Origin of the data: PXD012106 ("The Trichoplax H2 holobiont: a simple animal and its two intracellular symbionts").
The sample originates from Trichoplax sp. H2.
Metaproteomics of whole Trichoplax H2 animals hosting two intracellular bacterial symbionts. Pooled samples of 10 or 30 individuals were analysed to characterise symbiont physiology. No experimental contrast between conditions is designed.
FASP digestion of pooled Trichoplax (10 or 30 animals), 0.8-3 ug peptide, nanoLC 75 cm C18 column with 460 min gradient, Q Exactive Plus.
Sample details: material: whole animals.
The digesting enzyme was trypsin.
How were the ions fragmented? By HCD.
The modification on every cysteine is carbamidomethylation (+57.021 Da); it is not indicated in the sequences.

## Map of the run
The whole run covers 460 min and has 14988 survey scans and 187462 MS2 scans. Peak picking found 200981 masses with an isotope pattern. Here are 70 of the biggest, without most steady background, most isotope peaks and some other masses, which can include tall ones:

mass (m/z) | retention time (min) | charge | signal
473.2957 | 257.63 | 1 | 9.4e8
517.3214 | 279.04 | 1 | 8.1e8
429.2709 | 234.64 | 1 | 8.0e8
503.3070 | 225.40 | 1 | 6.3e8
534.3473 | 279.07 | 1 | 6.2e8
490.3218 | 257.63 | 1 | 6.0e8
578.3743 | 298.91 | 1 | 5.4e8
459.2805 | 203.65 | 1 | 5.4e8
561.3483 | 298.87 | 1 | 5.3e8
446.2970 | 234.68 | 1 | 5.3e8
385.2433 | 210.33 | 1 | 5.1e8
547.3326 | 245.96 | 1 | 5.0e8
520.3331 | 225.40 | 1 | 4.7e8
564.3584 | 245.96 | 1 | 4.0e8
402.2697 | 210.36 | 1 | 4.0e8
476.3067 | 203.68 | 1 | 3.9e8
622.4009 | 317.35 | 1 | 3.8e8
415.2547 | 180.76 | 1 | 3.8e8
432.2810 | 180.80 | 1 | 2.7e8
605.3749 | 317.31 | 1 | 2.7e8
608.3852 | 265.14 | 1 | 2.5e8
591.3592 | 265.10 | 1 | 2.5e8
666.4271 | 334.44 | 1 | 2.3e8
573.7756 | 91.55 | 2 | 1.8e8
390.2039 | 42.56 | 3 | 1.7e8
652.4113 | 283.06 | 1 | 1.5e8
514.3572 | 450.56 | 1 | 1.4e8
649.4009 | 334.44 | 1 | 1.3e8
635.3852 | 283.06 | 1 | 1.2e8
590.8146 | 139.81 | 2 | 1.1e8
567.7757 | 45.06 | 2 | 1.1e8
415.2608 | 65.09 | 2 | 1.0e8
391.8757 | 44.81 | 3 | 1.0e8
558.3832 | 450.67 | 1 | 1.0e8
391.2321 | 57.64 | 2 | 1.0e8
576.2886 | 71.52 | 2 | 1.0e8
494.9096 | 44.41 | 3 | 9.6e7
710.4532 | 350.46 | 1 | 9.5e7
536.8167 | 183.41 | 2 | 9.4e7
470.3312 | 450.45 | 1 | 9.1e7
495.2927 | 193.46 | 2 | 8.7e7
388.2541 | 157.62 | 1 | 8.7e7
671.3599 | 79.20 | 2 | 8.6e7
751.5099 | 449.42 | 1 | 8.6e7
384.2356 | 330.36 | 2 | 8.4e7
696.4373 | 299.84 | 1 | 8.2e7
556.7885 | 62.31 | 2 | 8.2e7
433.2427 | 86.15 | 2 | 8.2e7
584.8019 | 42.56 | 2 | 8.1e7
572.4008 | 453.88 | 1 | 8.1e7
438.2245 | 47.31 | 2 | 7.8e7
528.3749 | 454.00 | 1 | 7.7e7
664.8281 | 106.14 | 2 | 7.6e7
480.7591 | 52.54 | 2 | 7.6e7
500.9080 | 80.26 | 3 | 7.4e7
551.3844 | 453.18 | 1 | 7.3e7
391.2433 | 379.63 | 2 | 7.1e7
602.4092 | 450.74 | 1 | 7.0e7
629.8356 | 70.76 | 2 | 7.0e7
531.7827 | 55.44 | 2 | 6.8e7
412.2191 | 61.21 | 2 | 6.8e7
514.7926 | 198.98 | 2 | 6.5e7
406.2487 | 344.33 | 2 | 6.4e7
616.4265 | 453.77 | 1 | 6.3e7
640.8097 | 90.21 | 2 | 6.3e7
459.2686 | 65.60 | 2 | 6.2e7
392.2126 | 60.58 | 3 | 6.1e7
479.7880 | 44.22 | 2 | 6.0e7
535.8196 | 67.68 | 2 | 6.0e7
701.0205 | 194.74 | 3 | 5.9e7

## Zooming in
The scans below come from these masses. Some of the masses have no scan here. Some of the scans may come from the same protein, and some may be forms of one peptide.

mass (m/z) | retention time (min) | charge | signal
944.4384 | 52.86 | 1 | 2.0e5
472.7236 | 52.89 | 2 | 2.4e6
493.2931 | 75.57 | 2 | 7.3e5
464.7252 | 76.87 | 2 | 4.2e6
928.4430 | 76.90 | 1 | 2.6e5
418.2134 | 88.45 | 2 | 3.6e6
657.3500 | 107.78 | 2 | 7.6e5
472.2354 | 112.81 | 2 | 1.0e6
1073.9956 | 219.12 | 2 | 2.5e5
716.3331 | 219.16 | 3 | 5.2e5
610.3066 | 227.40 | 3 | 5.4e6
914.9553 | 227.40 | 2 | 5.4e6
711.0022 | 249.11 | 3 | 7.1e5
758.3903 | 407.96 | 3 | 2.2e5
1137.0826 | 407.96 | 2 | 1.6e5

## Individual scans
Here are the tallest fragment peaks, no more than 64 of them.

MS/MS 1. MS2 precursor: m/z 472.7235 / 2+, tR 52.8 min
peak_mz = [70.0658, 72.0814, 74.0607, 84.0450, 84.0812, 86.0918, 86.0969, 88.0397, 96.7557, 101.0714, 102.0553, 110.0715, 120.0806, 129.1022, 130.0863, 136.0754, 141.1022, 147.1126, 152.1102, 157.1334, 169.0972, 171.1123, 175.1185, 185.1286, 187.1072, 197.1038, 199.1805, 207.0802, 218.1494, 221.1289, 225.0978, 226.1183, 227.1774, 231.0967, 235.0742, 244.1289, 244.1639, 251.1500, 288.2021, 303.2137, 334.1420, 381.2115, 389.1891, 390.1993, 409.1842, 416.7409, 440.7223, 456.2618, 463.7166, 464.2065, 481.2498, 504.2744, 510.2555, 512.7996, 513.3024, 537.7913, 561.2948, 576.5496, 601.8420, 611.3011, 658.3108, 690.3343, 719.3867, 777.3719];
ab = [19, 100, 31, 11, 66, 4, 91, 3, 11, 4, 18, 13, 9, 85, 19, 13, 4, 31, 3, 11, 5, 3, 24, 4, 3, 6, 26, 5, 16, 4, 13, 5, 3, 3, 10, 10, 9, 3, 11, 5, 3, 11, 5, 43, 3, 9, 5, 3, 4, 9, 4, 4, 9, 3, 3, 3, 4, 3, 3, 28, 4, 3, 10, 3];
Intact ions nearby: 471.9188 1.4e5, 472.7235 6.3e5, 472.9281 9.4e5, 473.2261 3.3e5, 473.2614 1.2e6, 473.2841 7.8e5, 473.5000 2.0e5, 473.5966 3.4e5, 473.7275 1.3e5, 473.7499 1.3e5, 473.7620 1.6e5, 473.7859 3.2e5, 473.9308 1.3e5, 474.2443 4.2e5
Best candidate: M[+15.9949]SVTEYAK - confident
Matched peaks: Imm-V 72.0814, Imm-T 74.0607, Imm-E-H2O 84.0450, Imm-K-NH3 84.0812, Imm-E 102.0553, y1-H2O 129.1022, y1-NH3 130.0863, Imm-Y 136.0754, y1 147.1126, a2 207.0802, y2 218.1494, b2 235.0742, b3 334.1420, y3 381.2115, y7-H2O^2+ 390.1993, parent-CH4SO^2+ 440.7223, parent-H2O^2+ 463.7166, parent-NH3^2+ 464.2065, y4 510.2555, y5 611.3011

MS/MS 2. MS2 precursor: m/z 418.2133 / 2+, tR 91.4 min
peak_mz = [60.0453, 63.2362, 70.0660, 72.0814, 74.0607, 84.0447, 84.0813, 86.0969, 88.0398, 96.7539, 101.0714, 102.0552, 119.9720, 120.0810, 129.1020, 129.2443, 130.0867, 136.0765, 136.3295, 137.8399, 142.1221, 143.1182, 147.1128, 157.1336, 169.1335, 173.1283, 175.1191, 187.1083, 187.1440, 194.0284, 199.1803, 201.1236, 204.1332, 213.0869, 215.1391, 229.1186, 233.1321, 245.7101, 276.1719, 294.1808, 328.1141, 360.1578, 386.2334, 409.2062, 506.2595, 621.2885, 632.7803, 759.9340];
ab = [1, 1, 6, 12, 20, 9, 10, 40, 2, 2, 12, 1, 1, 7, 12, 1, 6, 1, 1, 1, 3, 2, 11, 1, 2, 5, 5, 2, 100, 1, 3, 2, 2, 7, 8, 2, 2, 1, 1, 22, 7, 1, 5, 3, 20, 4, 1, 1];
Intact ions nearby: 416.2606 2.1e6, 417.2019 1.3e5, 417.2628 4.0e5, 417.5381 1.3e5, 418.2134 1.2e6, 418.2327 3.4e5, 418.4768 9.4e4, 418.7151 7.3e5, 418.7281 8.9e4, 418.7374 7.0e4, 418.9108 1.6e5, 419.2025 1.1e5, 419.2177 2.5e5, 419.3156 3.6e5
Best candidate: TIDPDFK - confident
Matched peaks: Imm-P 70.0660, a1 74.0607, Imm-K-NH3 84.0813, Imm-L/I 86.0969, Imm-D 88.0398, Imm-F 120.0810, y1-H2O 129.1020, y1-NH3 130.0867, y1 147.1128, a2 187.1440, int(ID-CO) 201.1236, int(DP) 213.0869, b2 215.1391, int(ID) 229.1186, y2-H2O 276.1719, y2 294.1808, int(DPD) 328.1141, int(PDF) 360.1578, y3 409.2062, y4 506.2595, y5 621.2885

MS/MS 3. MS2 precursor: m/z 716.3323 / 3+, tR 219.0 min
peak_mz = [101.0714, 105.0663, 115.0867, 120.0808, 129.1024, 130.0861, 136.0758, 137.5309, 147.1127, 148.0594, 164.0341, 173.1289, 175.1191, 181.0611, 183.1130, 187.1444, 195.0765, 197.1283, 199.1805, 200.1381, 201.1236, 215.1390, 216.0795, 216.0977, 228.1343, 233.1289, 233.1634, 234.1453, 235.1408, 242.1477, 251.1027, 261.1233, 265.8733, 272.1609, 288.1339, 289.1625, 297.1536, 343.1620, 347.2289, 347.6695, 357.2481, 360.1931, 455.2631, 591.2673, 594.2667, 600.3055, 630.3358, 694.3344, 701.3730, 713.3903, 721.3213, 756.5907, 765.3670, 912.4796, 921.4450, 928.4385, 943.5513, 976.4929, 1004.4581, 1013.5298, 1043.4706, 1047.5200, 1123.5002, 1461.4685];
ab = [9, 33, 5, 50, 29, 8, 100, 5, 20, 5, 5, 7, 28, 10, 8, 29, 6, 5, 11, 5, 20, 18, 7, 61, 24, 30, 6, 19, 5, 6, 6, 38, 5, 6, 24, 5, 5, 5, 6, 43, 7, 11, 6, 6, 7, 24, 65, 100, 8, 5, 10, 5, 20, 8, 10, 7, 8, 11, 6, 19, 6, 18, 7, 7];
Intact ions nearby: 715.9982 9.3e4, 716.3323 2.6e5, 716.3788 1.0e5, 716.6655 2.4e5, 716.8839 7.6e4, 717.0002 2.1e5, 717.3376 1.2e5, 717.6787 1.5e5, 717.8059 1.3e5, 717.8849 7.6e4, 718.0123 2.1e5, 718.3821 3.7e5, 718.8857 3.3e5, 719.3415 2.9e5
Best candidate: SQPYVGSLGAGSDYAPFM[+15.9949]QR - probable
Matched peaks: Imm-Q 101.0714, Imm-F 120.0808, Imm-Y 136.0758, y1 175.1191, b2 216.0977, int(LGA) 242.1477, y5^2+ 347.6695, int(PYV) 360.1931, y10^2+ 594.2667, y5-CH4SO 630.3358, y5 694.3344, y6-CH4SO 701.3730, y6 765.3670, y7 928.4385, y8 1043.4706

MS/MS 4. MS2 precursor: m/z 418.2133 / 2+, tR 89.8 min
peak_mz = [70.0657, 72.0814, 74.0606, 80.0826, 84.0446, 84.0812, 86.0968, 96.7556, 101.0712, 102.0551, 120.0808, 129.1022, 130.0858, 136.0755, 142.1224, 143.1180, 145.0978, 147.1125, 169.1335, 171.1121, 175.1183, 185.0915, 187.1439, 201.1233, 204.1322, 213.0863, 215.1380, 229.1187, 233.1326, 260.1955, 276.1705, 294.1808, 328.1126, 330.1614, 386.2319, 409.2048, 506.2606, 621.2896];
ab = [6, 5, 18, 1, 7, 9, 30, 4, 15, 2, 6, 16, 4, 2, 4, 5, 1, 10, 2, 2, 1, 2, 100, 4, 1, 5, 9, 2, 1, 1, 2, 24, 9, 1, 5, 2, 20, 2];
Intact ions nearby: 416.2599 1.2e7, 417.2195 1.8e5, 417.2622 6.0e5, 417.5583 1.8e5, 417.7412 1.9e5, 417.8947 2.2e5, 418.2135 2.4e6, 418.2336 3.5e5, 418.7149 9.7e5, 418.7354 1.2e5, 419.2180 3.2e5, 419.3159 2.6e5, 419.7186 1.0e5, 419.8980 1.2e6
Same precursor as scan 2, but 2 min earlier. The peaks in common include that scan's b2, y1, y2, y3, y4 and y5.
Best candidate: TIDPDFK - confident
Matched peaks: Imm-P 70.0657, a1 74.0606, Imm-K-NH3 84.0812, Imm-L/I 86.0968, Imm-F 120.0808, y1-H2O 129.1022, y1-NH3 130.0858, y1 147.1125, int(DP-CO) 185.0915, a2 187.1439, int(ID-CO) 201.1233, int(DP) 213.0863, b2 215.1380, int(ID) 229.1187, y2-H2O 276.1705, y2 294.1808, int(DPD) 328.1126, b3 330.1614, y3 409.2048, y4 506.2606, y5 621.2896

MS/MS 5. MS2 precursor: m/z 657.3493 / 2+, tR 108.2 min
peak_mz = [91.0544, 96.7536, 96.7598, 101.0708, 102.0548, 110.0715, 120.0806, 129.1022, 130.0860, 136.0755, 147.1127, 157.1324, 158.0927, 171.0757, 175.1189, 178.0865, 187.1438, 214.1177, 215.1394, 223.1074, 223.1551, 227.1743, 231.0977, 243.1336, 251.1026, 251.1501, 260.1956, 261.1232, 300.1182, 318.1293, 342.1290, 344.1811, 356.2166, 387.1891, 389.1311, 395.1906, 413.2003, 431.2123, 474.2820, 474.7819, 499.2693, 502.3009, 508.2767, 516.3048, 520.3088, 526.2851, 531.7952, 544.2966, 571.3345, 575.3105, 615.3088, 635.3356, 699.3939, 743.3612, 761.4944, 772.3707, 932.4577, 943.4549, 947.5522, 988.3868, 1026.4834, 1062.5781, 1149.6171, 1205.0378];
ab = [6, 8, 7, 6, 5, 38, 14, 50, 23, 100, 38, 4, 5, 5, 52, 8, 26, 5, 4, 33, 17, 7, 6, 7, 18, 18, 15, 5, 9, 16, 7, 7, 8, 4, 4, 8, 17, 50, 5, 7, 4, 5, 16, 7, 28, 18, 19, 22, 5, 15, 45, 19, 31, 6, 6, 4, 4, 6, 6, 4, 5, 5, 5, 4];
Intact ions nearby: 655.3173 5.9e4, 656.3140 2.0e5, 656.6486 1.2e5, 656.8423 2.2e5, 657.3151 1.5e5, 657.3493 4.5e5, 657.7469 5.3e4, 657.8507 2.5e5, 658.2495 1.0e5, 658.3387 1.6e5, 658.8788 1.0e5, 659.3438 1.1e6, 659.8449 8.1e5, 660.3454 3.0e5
Best candidate: TIREDQPWLR - confident
Matched peaks: Imm-Q 101.0708, Imm-E 102.0548, y1-NH3 158.0927, y1 175.1189, a2 187.1438, b2 215.1394, y3 474.2820, y4 571.3345, b5 615.3088, y5 699.3939, b6 743.3612, y7 943.4549

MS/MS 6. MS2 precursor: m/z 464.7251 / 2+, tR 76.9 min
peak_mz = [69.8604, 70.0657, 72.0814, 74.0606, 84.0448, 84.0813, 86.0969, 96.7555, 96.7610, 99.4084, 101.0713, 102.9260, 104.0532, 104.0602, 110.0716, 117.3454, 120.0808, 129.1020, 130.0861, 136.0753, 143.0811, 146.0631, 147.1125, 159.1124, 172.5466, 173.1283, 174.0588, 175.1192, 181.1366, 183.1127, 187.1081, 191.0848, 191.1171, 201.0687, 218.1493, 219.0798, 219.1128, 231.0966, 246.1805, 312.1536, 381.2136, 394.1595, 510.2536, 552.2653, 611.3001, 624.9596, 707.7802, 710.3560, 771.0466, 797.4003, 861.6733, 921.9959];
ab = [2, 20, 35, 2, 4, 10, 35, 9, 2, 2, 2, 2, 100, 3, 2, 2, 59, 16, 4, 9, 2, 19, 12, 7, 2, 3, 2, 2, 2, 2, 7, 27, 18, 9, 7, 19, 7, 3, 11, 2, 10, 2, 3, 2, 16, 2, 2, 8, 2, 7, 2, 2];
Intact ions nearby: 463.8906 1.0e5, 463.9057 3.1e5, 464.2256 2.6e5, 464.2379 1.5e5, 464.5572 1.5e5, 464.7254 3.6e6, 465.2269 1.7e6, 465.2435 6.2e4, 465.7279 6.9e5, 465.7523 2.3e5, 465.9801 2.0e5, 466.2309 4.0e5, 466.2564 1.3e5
Against scan 1, the neutral mass is about 16.00 Da lighter. Shared peaks include scan 1's y1, y2, y3, y4 and y5. Shifted by that mass: scan 1's b2 to 219.0798.
Best candidate: MSVTEYAK - confident
Matched peaks: Imm-V 72.0814, Imm-T 74.0606, Imm-E-H2O 84.0448, Imm-K-NH3 84.0813, Imm-M 104.0532, y1-H2O 129.1020, y1-NH3 130.0861, Imm-Y 136.0753, y1 147.1125, int(SV-CO) 159.1124, int(SV) 187.1081, a2 191.0848, b2-H2O 201.0687, y2 218.1493, b2 219.0798, int(TE) 231.0966, y3 381.2136, int(TEY) 394.1595, y4 510.2536, y5 611.3001, y7 797.4003

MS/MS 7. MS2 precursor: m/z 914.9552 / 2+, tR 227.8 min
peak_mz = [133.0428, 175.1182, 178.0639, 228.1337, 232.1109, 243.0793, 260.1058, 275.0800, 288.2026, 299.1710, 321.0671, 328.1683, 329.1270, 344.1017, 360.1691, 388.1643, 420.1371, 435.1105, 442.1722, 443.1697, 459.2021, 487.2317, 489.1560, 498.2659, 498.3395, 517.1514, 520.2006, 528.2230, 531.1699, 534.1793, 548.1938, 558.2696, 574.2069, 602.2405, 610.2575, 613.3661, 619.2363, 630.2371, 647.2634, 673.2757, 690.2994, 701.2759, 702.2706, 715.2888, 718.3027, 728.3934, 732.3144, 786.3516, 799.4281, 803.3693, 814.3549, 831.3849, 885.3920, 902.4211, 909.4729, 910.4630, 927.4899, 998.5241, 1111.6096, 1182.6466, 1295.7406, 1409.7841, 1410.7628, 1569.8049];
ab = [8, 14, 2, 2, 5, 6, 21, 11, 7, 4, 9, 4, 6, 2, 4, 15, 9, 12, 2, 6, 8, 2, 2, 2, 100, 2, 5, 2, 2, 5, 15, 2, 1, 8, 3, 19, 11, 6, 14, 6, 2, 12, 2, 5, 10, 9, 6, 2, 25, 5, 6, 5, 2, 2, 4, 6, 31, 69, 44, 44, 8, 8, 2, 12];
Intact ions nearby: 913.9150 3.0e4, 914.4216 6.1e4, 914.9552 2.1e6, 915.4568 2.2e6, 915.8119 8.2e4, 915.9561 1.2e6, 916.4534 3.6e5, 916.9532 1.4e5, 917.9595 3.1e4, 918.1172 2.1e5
Best candidate: VCCNLALAQADDPILR - confident
Matched peaks: Imm-C(cam) 133.0428, y1 175.1182, int(NL) 228.1337, a2 232.1109, b2 260.1058, int(CN) 275.0800, y2 288.2026, int(NLA) 299.1710, int(CC) 321.0671, int(CNL) 388.1643, b3 420.1371, int(CCN) 435.1105, int(CNLA) 459.2021, y4 498.3395, b4-NH3 517.1514, b4 534.1793, int(CCNL) 548.1938, y5 613.3661, b5-NH3 630.2371, b5 647.2634, b6-NH3 701.2759, b6 718.3027, y6 728.3934, y7 799.4281, b7-NH3 814.3549, b7 831.3849, b8-NH3 885.3920, b8 902.4211, y8-H2O 909.4729, y8-NH3 910.4630, y8 927.4899, y9 998.5241, y10 1111.6096, y11 1182.6466, y12 1295.7406, y13 1409.7841, y14 1569.8049

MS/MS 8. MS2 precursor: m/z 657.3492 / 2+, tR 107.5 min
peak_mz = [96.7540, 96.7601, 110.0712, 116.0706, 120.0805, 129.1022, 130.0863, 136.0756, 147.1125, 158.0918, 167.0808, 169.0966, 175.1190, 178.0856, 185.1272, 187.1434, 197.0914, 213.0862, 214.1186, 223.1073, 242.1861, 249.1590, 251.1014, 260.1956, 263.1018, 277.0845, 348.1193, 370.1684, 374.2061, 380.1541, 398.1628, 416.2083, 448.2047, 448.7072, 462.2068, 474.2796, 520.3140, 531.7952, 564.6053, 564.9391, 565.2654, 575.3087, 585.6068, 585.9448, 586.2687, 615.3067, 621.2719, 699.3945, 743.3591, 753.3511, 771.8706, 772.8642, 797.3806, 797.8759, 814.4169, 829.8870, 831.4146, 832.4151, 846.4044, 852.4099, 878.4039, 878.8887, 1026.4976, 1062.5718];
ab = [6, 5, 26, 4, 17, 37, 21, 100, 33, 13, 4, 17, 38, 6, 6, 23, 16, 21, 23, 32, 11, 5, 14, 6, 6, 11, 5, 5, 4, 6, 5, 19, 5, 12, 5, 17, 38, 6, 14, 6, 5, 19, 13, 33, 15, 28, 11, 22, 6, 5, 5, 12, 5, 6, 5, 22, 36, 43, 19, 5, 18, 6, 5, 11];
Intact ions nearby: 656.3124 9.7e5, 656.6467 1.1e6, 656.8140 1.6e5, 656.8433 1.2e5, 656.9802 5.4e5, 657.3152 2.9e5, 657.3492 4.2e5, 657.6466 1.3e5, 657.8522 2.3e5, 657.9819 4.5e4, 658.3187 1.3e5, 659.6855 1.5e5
The same precursor as scan 5. The peaks in common include scan 5's b5, b6, y1, y3 and y5.
Best candidate: TIREDQPWLR - confident
Matched peaks: y1-NH3 158.0918, y1 175.1190, a2 187.1434, y3 474.2796, b5 615.3067, y5 699.3945, b6 743.3591, y6-NH3 797.3806, y6 814.4169, b8 1026.4976

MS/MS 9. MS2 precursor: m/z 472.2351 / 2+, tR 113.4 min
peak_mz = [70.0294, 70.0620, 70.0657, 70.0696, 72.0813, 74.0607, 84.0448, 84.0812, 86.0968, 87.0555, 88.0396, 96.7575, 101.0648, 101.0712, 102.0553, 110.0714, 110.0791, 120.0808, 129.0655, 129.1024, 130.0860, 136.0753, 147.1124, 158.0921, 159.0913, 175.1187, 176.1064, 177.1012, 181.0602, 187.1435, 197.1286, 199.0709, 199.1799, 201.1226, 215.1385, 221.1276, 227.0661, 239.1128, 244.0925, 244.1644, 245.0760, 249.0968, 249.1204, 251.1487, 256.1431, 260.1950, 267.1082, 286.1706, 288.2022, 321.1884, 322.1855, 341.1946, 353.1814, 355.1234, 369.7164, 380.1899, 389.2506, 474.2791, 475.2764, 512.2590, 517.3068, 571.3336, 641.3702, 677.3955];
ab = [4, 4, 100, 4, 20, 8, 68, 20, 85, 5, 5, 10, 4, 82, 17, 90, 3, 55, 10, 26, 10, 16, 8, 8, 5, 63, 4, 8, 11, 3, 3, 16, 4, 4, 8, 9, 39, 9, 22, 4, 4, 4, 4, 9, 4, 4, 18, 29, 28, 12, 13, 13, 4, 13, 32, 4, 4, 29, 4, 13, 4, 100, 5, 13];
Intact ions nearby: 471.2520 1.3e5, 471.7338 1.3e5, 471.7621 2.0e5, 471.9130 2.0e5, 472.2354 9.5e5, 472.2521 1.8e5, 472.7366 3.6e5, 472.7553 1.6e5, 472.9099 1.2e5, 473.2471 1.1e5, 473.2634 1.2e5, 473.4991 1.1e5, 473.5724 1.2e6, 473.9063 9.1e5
Relative to scan 8, the neutral mass is about 370.23 Da lighter. The peaks in common include that scan's y1 and y3. Shifted by that mass: that scan's b5 to 245.0760 (b2 here).
Best candidate: EDQPWLR - confident
Matched peaks: Imm-P 70.0657, Imm-E-H2O 84.0448, Imm-L/I 86.0968, Imm-D 88.0396, Imm-Q 101.0712, a1 102.0553, y1-NH3 158.0921, Imm-W 159.0913, y1 175.1187, b2-H2O 227.0661, int(DQ) 244.0925, b2 245.0760, y4^2+ 286.1706, y2 288.2022, b3-H2O 355.1234, y3 474.2791, y4 571.3336

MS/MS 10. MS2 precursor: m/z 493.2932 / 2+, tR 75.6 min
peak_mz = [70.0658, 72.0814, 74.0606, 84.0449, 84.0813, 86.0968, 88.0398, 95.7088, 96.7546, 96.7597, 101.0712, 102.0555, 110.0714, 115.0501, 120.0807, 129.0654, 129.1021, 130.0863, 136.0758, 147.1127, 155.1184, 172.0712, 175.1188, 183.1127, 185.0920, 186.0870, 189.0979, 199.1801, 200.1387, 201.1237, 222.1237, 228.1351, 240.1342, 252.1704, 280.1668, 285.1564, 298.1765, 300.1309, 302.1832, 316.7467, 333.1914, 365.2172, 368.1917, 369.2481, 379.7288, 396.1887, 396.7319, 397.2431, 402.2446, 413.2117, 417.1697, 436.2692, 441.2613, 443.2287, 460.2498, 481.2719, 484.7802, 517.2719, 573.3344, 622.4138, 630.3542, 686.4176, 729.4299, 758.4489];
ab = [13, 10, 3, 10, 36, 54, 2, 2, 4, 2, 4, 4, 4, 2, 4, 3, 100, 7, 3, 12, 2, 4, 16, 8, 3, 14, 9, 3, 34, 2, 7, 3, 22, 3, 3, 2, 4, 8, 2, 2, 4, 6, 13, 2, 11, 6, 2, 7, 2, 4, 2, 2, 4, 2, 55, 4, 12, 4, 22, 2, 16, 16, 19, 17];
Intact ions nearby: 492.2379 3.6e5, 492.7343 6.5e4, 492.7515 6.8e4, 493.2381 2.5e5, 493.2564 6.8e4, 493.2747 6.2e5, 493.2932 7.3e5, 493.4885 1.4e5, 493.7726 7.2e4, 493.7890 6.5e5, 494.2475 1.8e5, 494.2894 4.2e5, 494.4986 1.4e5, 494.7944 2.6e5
Best candidate: NIKLDNLR - confident
Matched peaks: Imm-K-NH3 84.0813, Imm-L/I 86.0968, Imm-D 88.0398, y1 175.1188, a2 200.1387, b2 228.1351, y6^2+ 379.7288, y3 402.2446, y7^2+ 436.2692, parent-NH3^2+ 484.7802, y4 517.2719, y5 630.3542, y6 758.4489
Likely co-fragmented peptide: GGGQIIPTSR, 2+, precursor 493.27. Ions: b2 115.0501, b3 172.0712, b4 300.1309, b5 413.2117, y4 460.2498, y5 573.3344, y6 686.4176

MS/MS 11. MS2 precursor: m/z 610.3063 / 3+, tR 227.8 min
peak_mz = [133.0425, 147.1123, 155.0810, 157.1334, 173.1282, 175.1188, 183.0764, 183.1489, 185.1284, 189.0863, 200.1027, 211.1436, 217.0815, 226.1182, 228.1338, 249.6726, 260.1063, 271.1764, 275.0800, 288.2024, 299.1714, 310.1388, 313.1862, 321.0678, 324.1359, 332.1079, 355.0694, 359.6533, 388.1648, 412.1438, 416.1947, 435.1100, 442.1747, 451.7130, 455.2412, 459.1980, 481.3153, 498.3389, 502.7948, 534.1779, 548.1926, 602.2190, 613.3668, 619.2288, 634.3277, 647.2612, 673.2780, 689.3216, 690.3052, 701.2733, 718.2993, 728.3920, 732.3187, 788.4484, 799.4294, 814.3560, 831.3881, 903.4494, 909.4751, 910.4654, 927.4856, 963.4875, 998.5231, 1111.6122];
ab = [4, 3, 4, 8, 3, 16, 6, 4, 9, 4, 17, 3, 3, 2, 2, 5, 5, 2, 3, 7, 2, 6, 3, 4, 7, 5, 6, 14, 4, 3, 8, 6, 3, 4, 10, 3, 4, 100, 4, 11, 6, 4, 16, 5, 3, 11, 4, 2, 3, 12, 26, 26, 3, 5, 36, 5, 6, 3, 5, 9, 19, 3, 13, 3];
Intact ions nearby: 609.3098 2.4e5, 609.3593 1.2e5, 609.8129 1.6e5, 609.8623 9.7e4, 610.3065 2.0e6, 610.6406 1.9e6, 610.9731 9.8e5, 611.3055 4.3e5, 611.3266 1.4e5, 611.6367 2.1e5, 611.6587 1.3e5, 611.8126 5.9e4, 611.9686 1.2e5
The same neutral mass as scan 7, at another charge and at about the same time. Shared peaks include scan 7's y2, y4, y5, y6, y7, y8, y9 and y10.
Best candidate: VCCNLALAQADDPILR - confident
Matched peaks: Imm-C(cam) 133.0425, int(LA-CO) 157.1334, y1 175.1188, int(PI-CO) 183.1489, int(LA) 185.1284, int(AQ) 200.1027, int(PI) 211.1436, int(NL) 228.1338, y4^2+ 249.6726, b2 260.1063, y2-NH3 271.1764, int(CN) 275.0800, y2 288.2024, int(NLA) 299.1714, int(LAQ) 313.1862, int(CC) 321.0678, int(CNL) 388.1648, int(CCN) 435.1100, y8-H2O^2+ 455.2412, int(CNLA) 459.1980, y4-NH3 481.3153, y4 498.3389, b4 534.1779, int(CCNL) 548.1926, y5 613.3668, b5 647.2612, a6 690.3052, b6-NH3 701.2733, b6 718.2993, y6 728.3920, y7 799.4294, b7-NH3 814.3560, b7 831.3881, y8-H2O 909.4751, y8-NH3 910.4654, y8 927.4856, y9 998.5231, y10 1111.6122

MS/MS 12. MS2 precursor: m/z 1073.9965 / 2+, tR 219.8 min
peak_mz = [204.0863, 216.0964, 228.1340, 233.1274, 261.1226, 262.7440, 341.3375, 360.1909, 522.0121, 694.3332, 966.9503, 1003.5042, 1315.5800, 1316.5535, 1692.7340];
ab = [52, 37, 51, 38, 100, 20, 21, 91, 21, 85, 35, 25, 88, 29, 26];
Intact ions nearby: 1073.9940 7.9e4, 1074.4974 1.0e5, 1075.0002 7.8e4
Best candidate: SQPYVGSLGAGSDYAPFM[+15.9949]QR - possible
Matched peaks: b2 216.0964, int(PYV) 360.1909, y5 694.3332, y12 1315.5800

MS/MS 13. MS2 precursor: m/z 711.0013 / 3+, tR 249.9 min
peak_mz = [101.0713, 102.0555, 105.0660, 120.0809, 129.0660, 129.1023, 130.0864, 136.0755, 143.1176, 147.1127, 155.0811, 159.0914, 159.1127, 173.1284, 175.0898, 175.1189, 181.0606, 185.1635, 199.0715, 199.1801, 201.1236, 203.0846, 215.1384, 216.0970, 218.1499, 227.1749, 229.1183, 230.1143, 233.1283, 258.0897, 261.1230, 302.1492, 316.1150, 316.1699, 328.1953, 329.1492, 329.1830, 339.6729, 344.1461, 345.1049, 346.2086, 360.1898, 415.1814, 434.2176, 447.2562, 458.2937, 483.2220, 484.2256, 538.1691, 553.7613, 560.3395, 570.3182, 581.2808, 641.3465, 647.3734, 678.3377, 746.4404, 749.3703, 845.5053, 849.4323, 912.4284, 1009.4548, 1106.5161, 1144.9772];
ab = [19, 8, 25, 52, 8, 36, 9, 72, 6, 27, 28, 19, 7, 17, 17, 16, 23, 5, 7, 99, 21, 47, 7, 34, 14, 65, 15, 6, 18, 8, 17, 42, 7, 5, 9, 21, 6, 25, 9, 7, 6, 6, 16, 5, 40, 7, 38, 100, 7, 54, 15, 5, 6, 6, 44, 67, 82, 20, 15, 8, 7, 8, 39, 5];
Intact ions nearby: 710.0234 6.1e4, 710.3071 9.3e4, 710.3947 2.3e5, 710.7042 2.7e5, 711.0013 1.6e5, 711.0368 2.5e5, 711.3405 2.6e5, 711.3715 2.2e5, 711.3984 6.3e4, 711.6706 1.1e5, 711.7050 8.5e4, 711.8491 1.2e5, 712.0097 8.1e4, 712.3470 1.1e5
Relative to scan 3, the neutral mass is about 15.99 Da lighter. The peaks in common include that scan's b2 and y1. Moved by the same mass, divided by the ion's charge: scan 3's y5 to 678.3377, y5^2+ to 339.6729, y6 to 749.3703, y7 to 912.4284.
Best candidate: SQPYVGSLGAGSDYAPFMQR - probable
Matched peaks: Imm-Q 101.0713, Imm-F 120.0809, Imm-Y 136.0755, y1 175.1189, b2-NH3 199.0715, b2 216.0970, int(SLGA) 329.1830, y5^2+ 339.6729, int(PYV) 360.1898, y3 434.2176, y4 581.2808, y5 678.3377, y6 749.3703, y7 912.4284, y8-H2O 1009.4548
Likely co-fragmented peptide: LIVEDAVNDDNSVVSLTQAK, 3+, precursor 710.70. Ions: y1 147.1127, y2 218.1499, b2 227.1749, y3 346.2086, y4 447.2562, y5 560.3395, b6 641.3465, y6 647.3734, y7 746.4404, y8 845.5053

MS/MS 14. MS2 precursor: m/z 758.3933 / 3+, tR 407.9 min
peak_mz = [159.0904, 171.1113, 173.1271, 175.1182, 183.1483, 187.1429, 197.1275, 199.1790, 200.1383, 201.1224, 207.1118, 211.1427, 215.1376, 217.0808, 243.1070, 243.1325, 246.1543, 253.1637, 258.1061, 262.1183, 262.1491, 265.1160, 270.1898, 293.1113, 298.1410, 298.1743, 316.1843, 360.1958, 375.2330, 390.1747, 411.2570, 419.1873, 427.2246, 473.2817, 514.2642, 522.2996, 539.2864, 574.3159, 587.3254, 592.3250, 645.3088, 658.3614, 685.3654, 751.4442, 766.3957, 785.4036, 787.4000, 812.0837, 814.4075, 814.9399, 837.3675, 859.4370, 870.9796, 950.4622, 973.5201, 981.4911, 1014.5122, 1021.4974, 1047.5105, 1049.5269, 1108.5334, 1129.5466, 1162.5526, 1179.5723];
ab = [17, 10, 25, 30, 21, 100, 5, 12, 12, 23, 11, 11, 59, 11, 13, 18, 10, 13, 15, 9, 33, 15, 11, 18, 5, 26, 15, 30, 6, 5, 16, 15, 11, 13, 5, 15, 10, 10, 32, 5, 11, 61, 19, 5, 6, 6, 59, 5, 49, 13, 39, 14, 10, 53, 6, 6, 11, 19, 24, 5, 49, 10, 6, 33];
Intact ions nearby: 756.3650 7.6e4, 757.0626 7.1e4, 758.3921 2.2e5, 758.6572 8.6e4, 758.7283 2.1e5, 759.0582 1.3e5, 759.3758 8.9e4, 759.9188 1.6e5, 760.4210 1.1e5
Best candidate: TLTLYFNQLASAYEANLNAR - confident
Matched peaks: y1 175.1182, a2 187.1429, b2-H2O 197.1275, b2 215.1376, int(NQ) 243.1070, y2 246.1543, int(FN) 262.1183, int(YE-CO) 265.1160, int(YE) 293.1113, b3-H2O 298.1743, b3 316.1843, y3 360.1958, int(FNQ) 390.1747, b4-H2O 411.2570, int(NQLA) 427.2246, y4 473.2817, b5-H2O 574.3159, y5 587.3254, b5 592.3250, y6 658.3614, y7 787.4000, y8 950.4622, b8 981.4911, y9 1021.4974, y10 1108.5334, y11-NH3 1162.5526, y11 1179.5723

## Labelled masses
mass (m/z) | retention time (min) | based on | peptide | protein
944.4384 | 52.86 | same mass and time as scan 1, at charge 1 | M[+15.9949]SVTEYAK | glutamate carboxypeptidase II (B3SAI0)
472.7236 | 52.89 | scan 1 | M[+15.9949]SVTEYAK | glutamate carboxypeptidase II (B3SAI0)
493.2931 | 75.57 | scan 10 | NIKLDNLR | glutamate carboxypeptidase II (B3SAI0)
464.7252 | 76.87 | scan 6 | MSVTEYAK | glutamate carboxypeptidase II (B3SAI0)
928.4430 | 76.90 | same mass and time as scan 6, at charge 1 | MSVTEYAK | glutamate carboxypeptidase II (B3SAI0)
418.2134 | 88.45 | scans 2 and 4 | TIDPDFK | glutamate carboxypeptidase II (B3SAI0)
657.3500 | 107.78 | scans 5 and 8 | TIREDQPWLR | glutamate carboxypeptidase II (B3SAI0)
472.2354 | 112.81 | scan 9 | EDQPWLR | glutamate carboxypeptidase II (B3SAI0)
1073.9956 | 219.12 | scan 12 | SQPYVGSLGAGSDYAPFM[+15.9949]QR (uncertain) | glutamate carboxypeptidase II (B3SAI0), if the peptide is right
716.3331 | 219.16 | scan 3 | SQPYVGSLGAGSDYAPFM[+15.9949]QR | glutamate carboxypeptidase II (B3SAI0)
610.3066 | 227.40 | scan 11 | VCCNLALAQADDPILR | glutamate carboxypeptidase II (B3SAI0)
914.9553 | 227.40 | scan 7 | VCCNLALAQADDPILR | glutamate carboxypeptidase II (B3SAI0)
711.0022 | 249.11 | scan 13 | SQPYVGSLGAGSDYAPFMQR | glutamate carboxypeptidase II (B3SAI0)
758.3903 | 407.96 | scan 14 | TLTLYFNQLASAYEANLNAR | glutamate carboxypeptidase II (B3SAI0)
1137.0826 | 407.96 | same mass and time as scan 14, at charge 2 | TLTLYFNQLASAYEANLNAR | glutamate carboxypeptidase II (B3SAI0)

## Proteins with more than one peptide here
- Scans 1, 2, 3, 4, 5, 6, 7, 8, 9, 10, 11, 13 and 14: 8 peptides of glutamate carboxypeptidase II (TRIADDRAFT_64334, B3SAI0, Trichoplax adhaerens). These scans cover residues 435-454, 492-498, 506-557 and 576-585 of its 670 residues. Scan 12 may belong here too.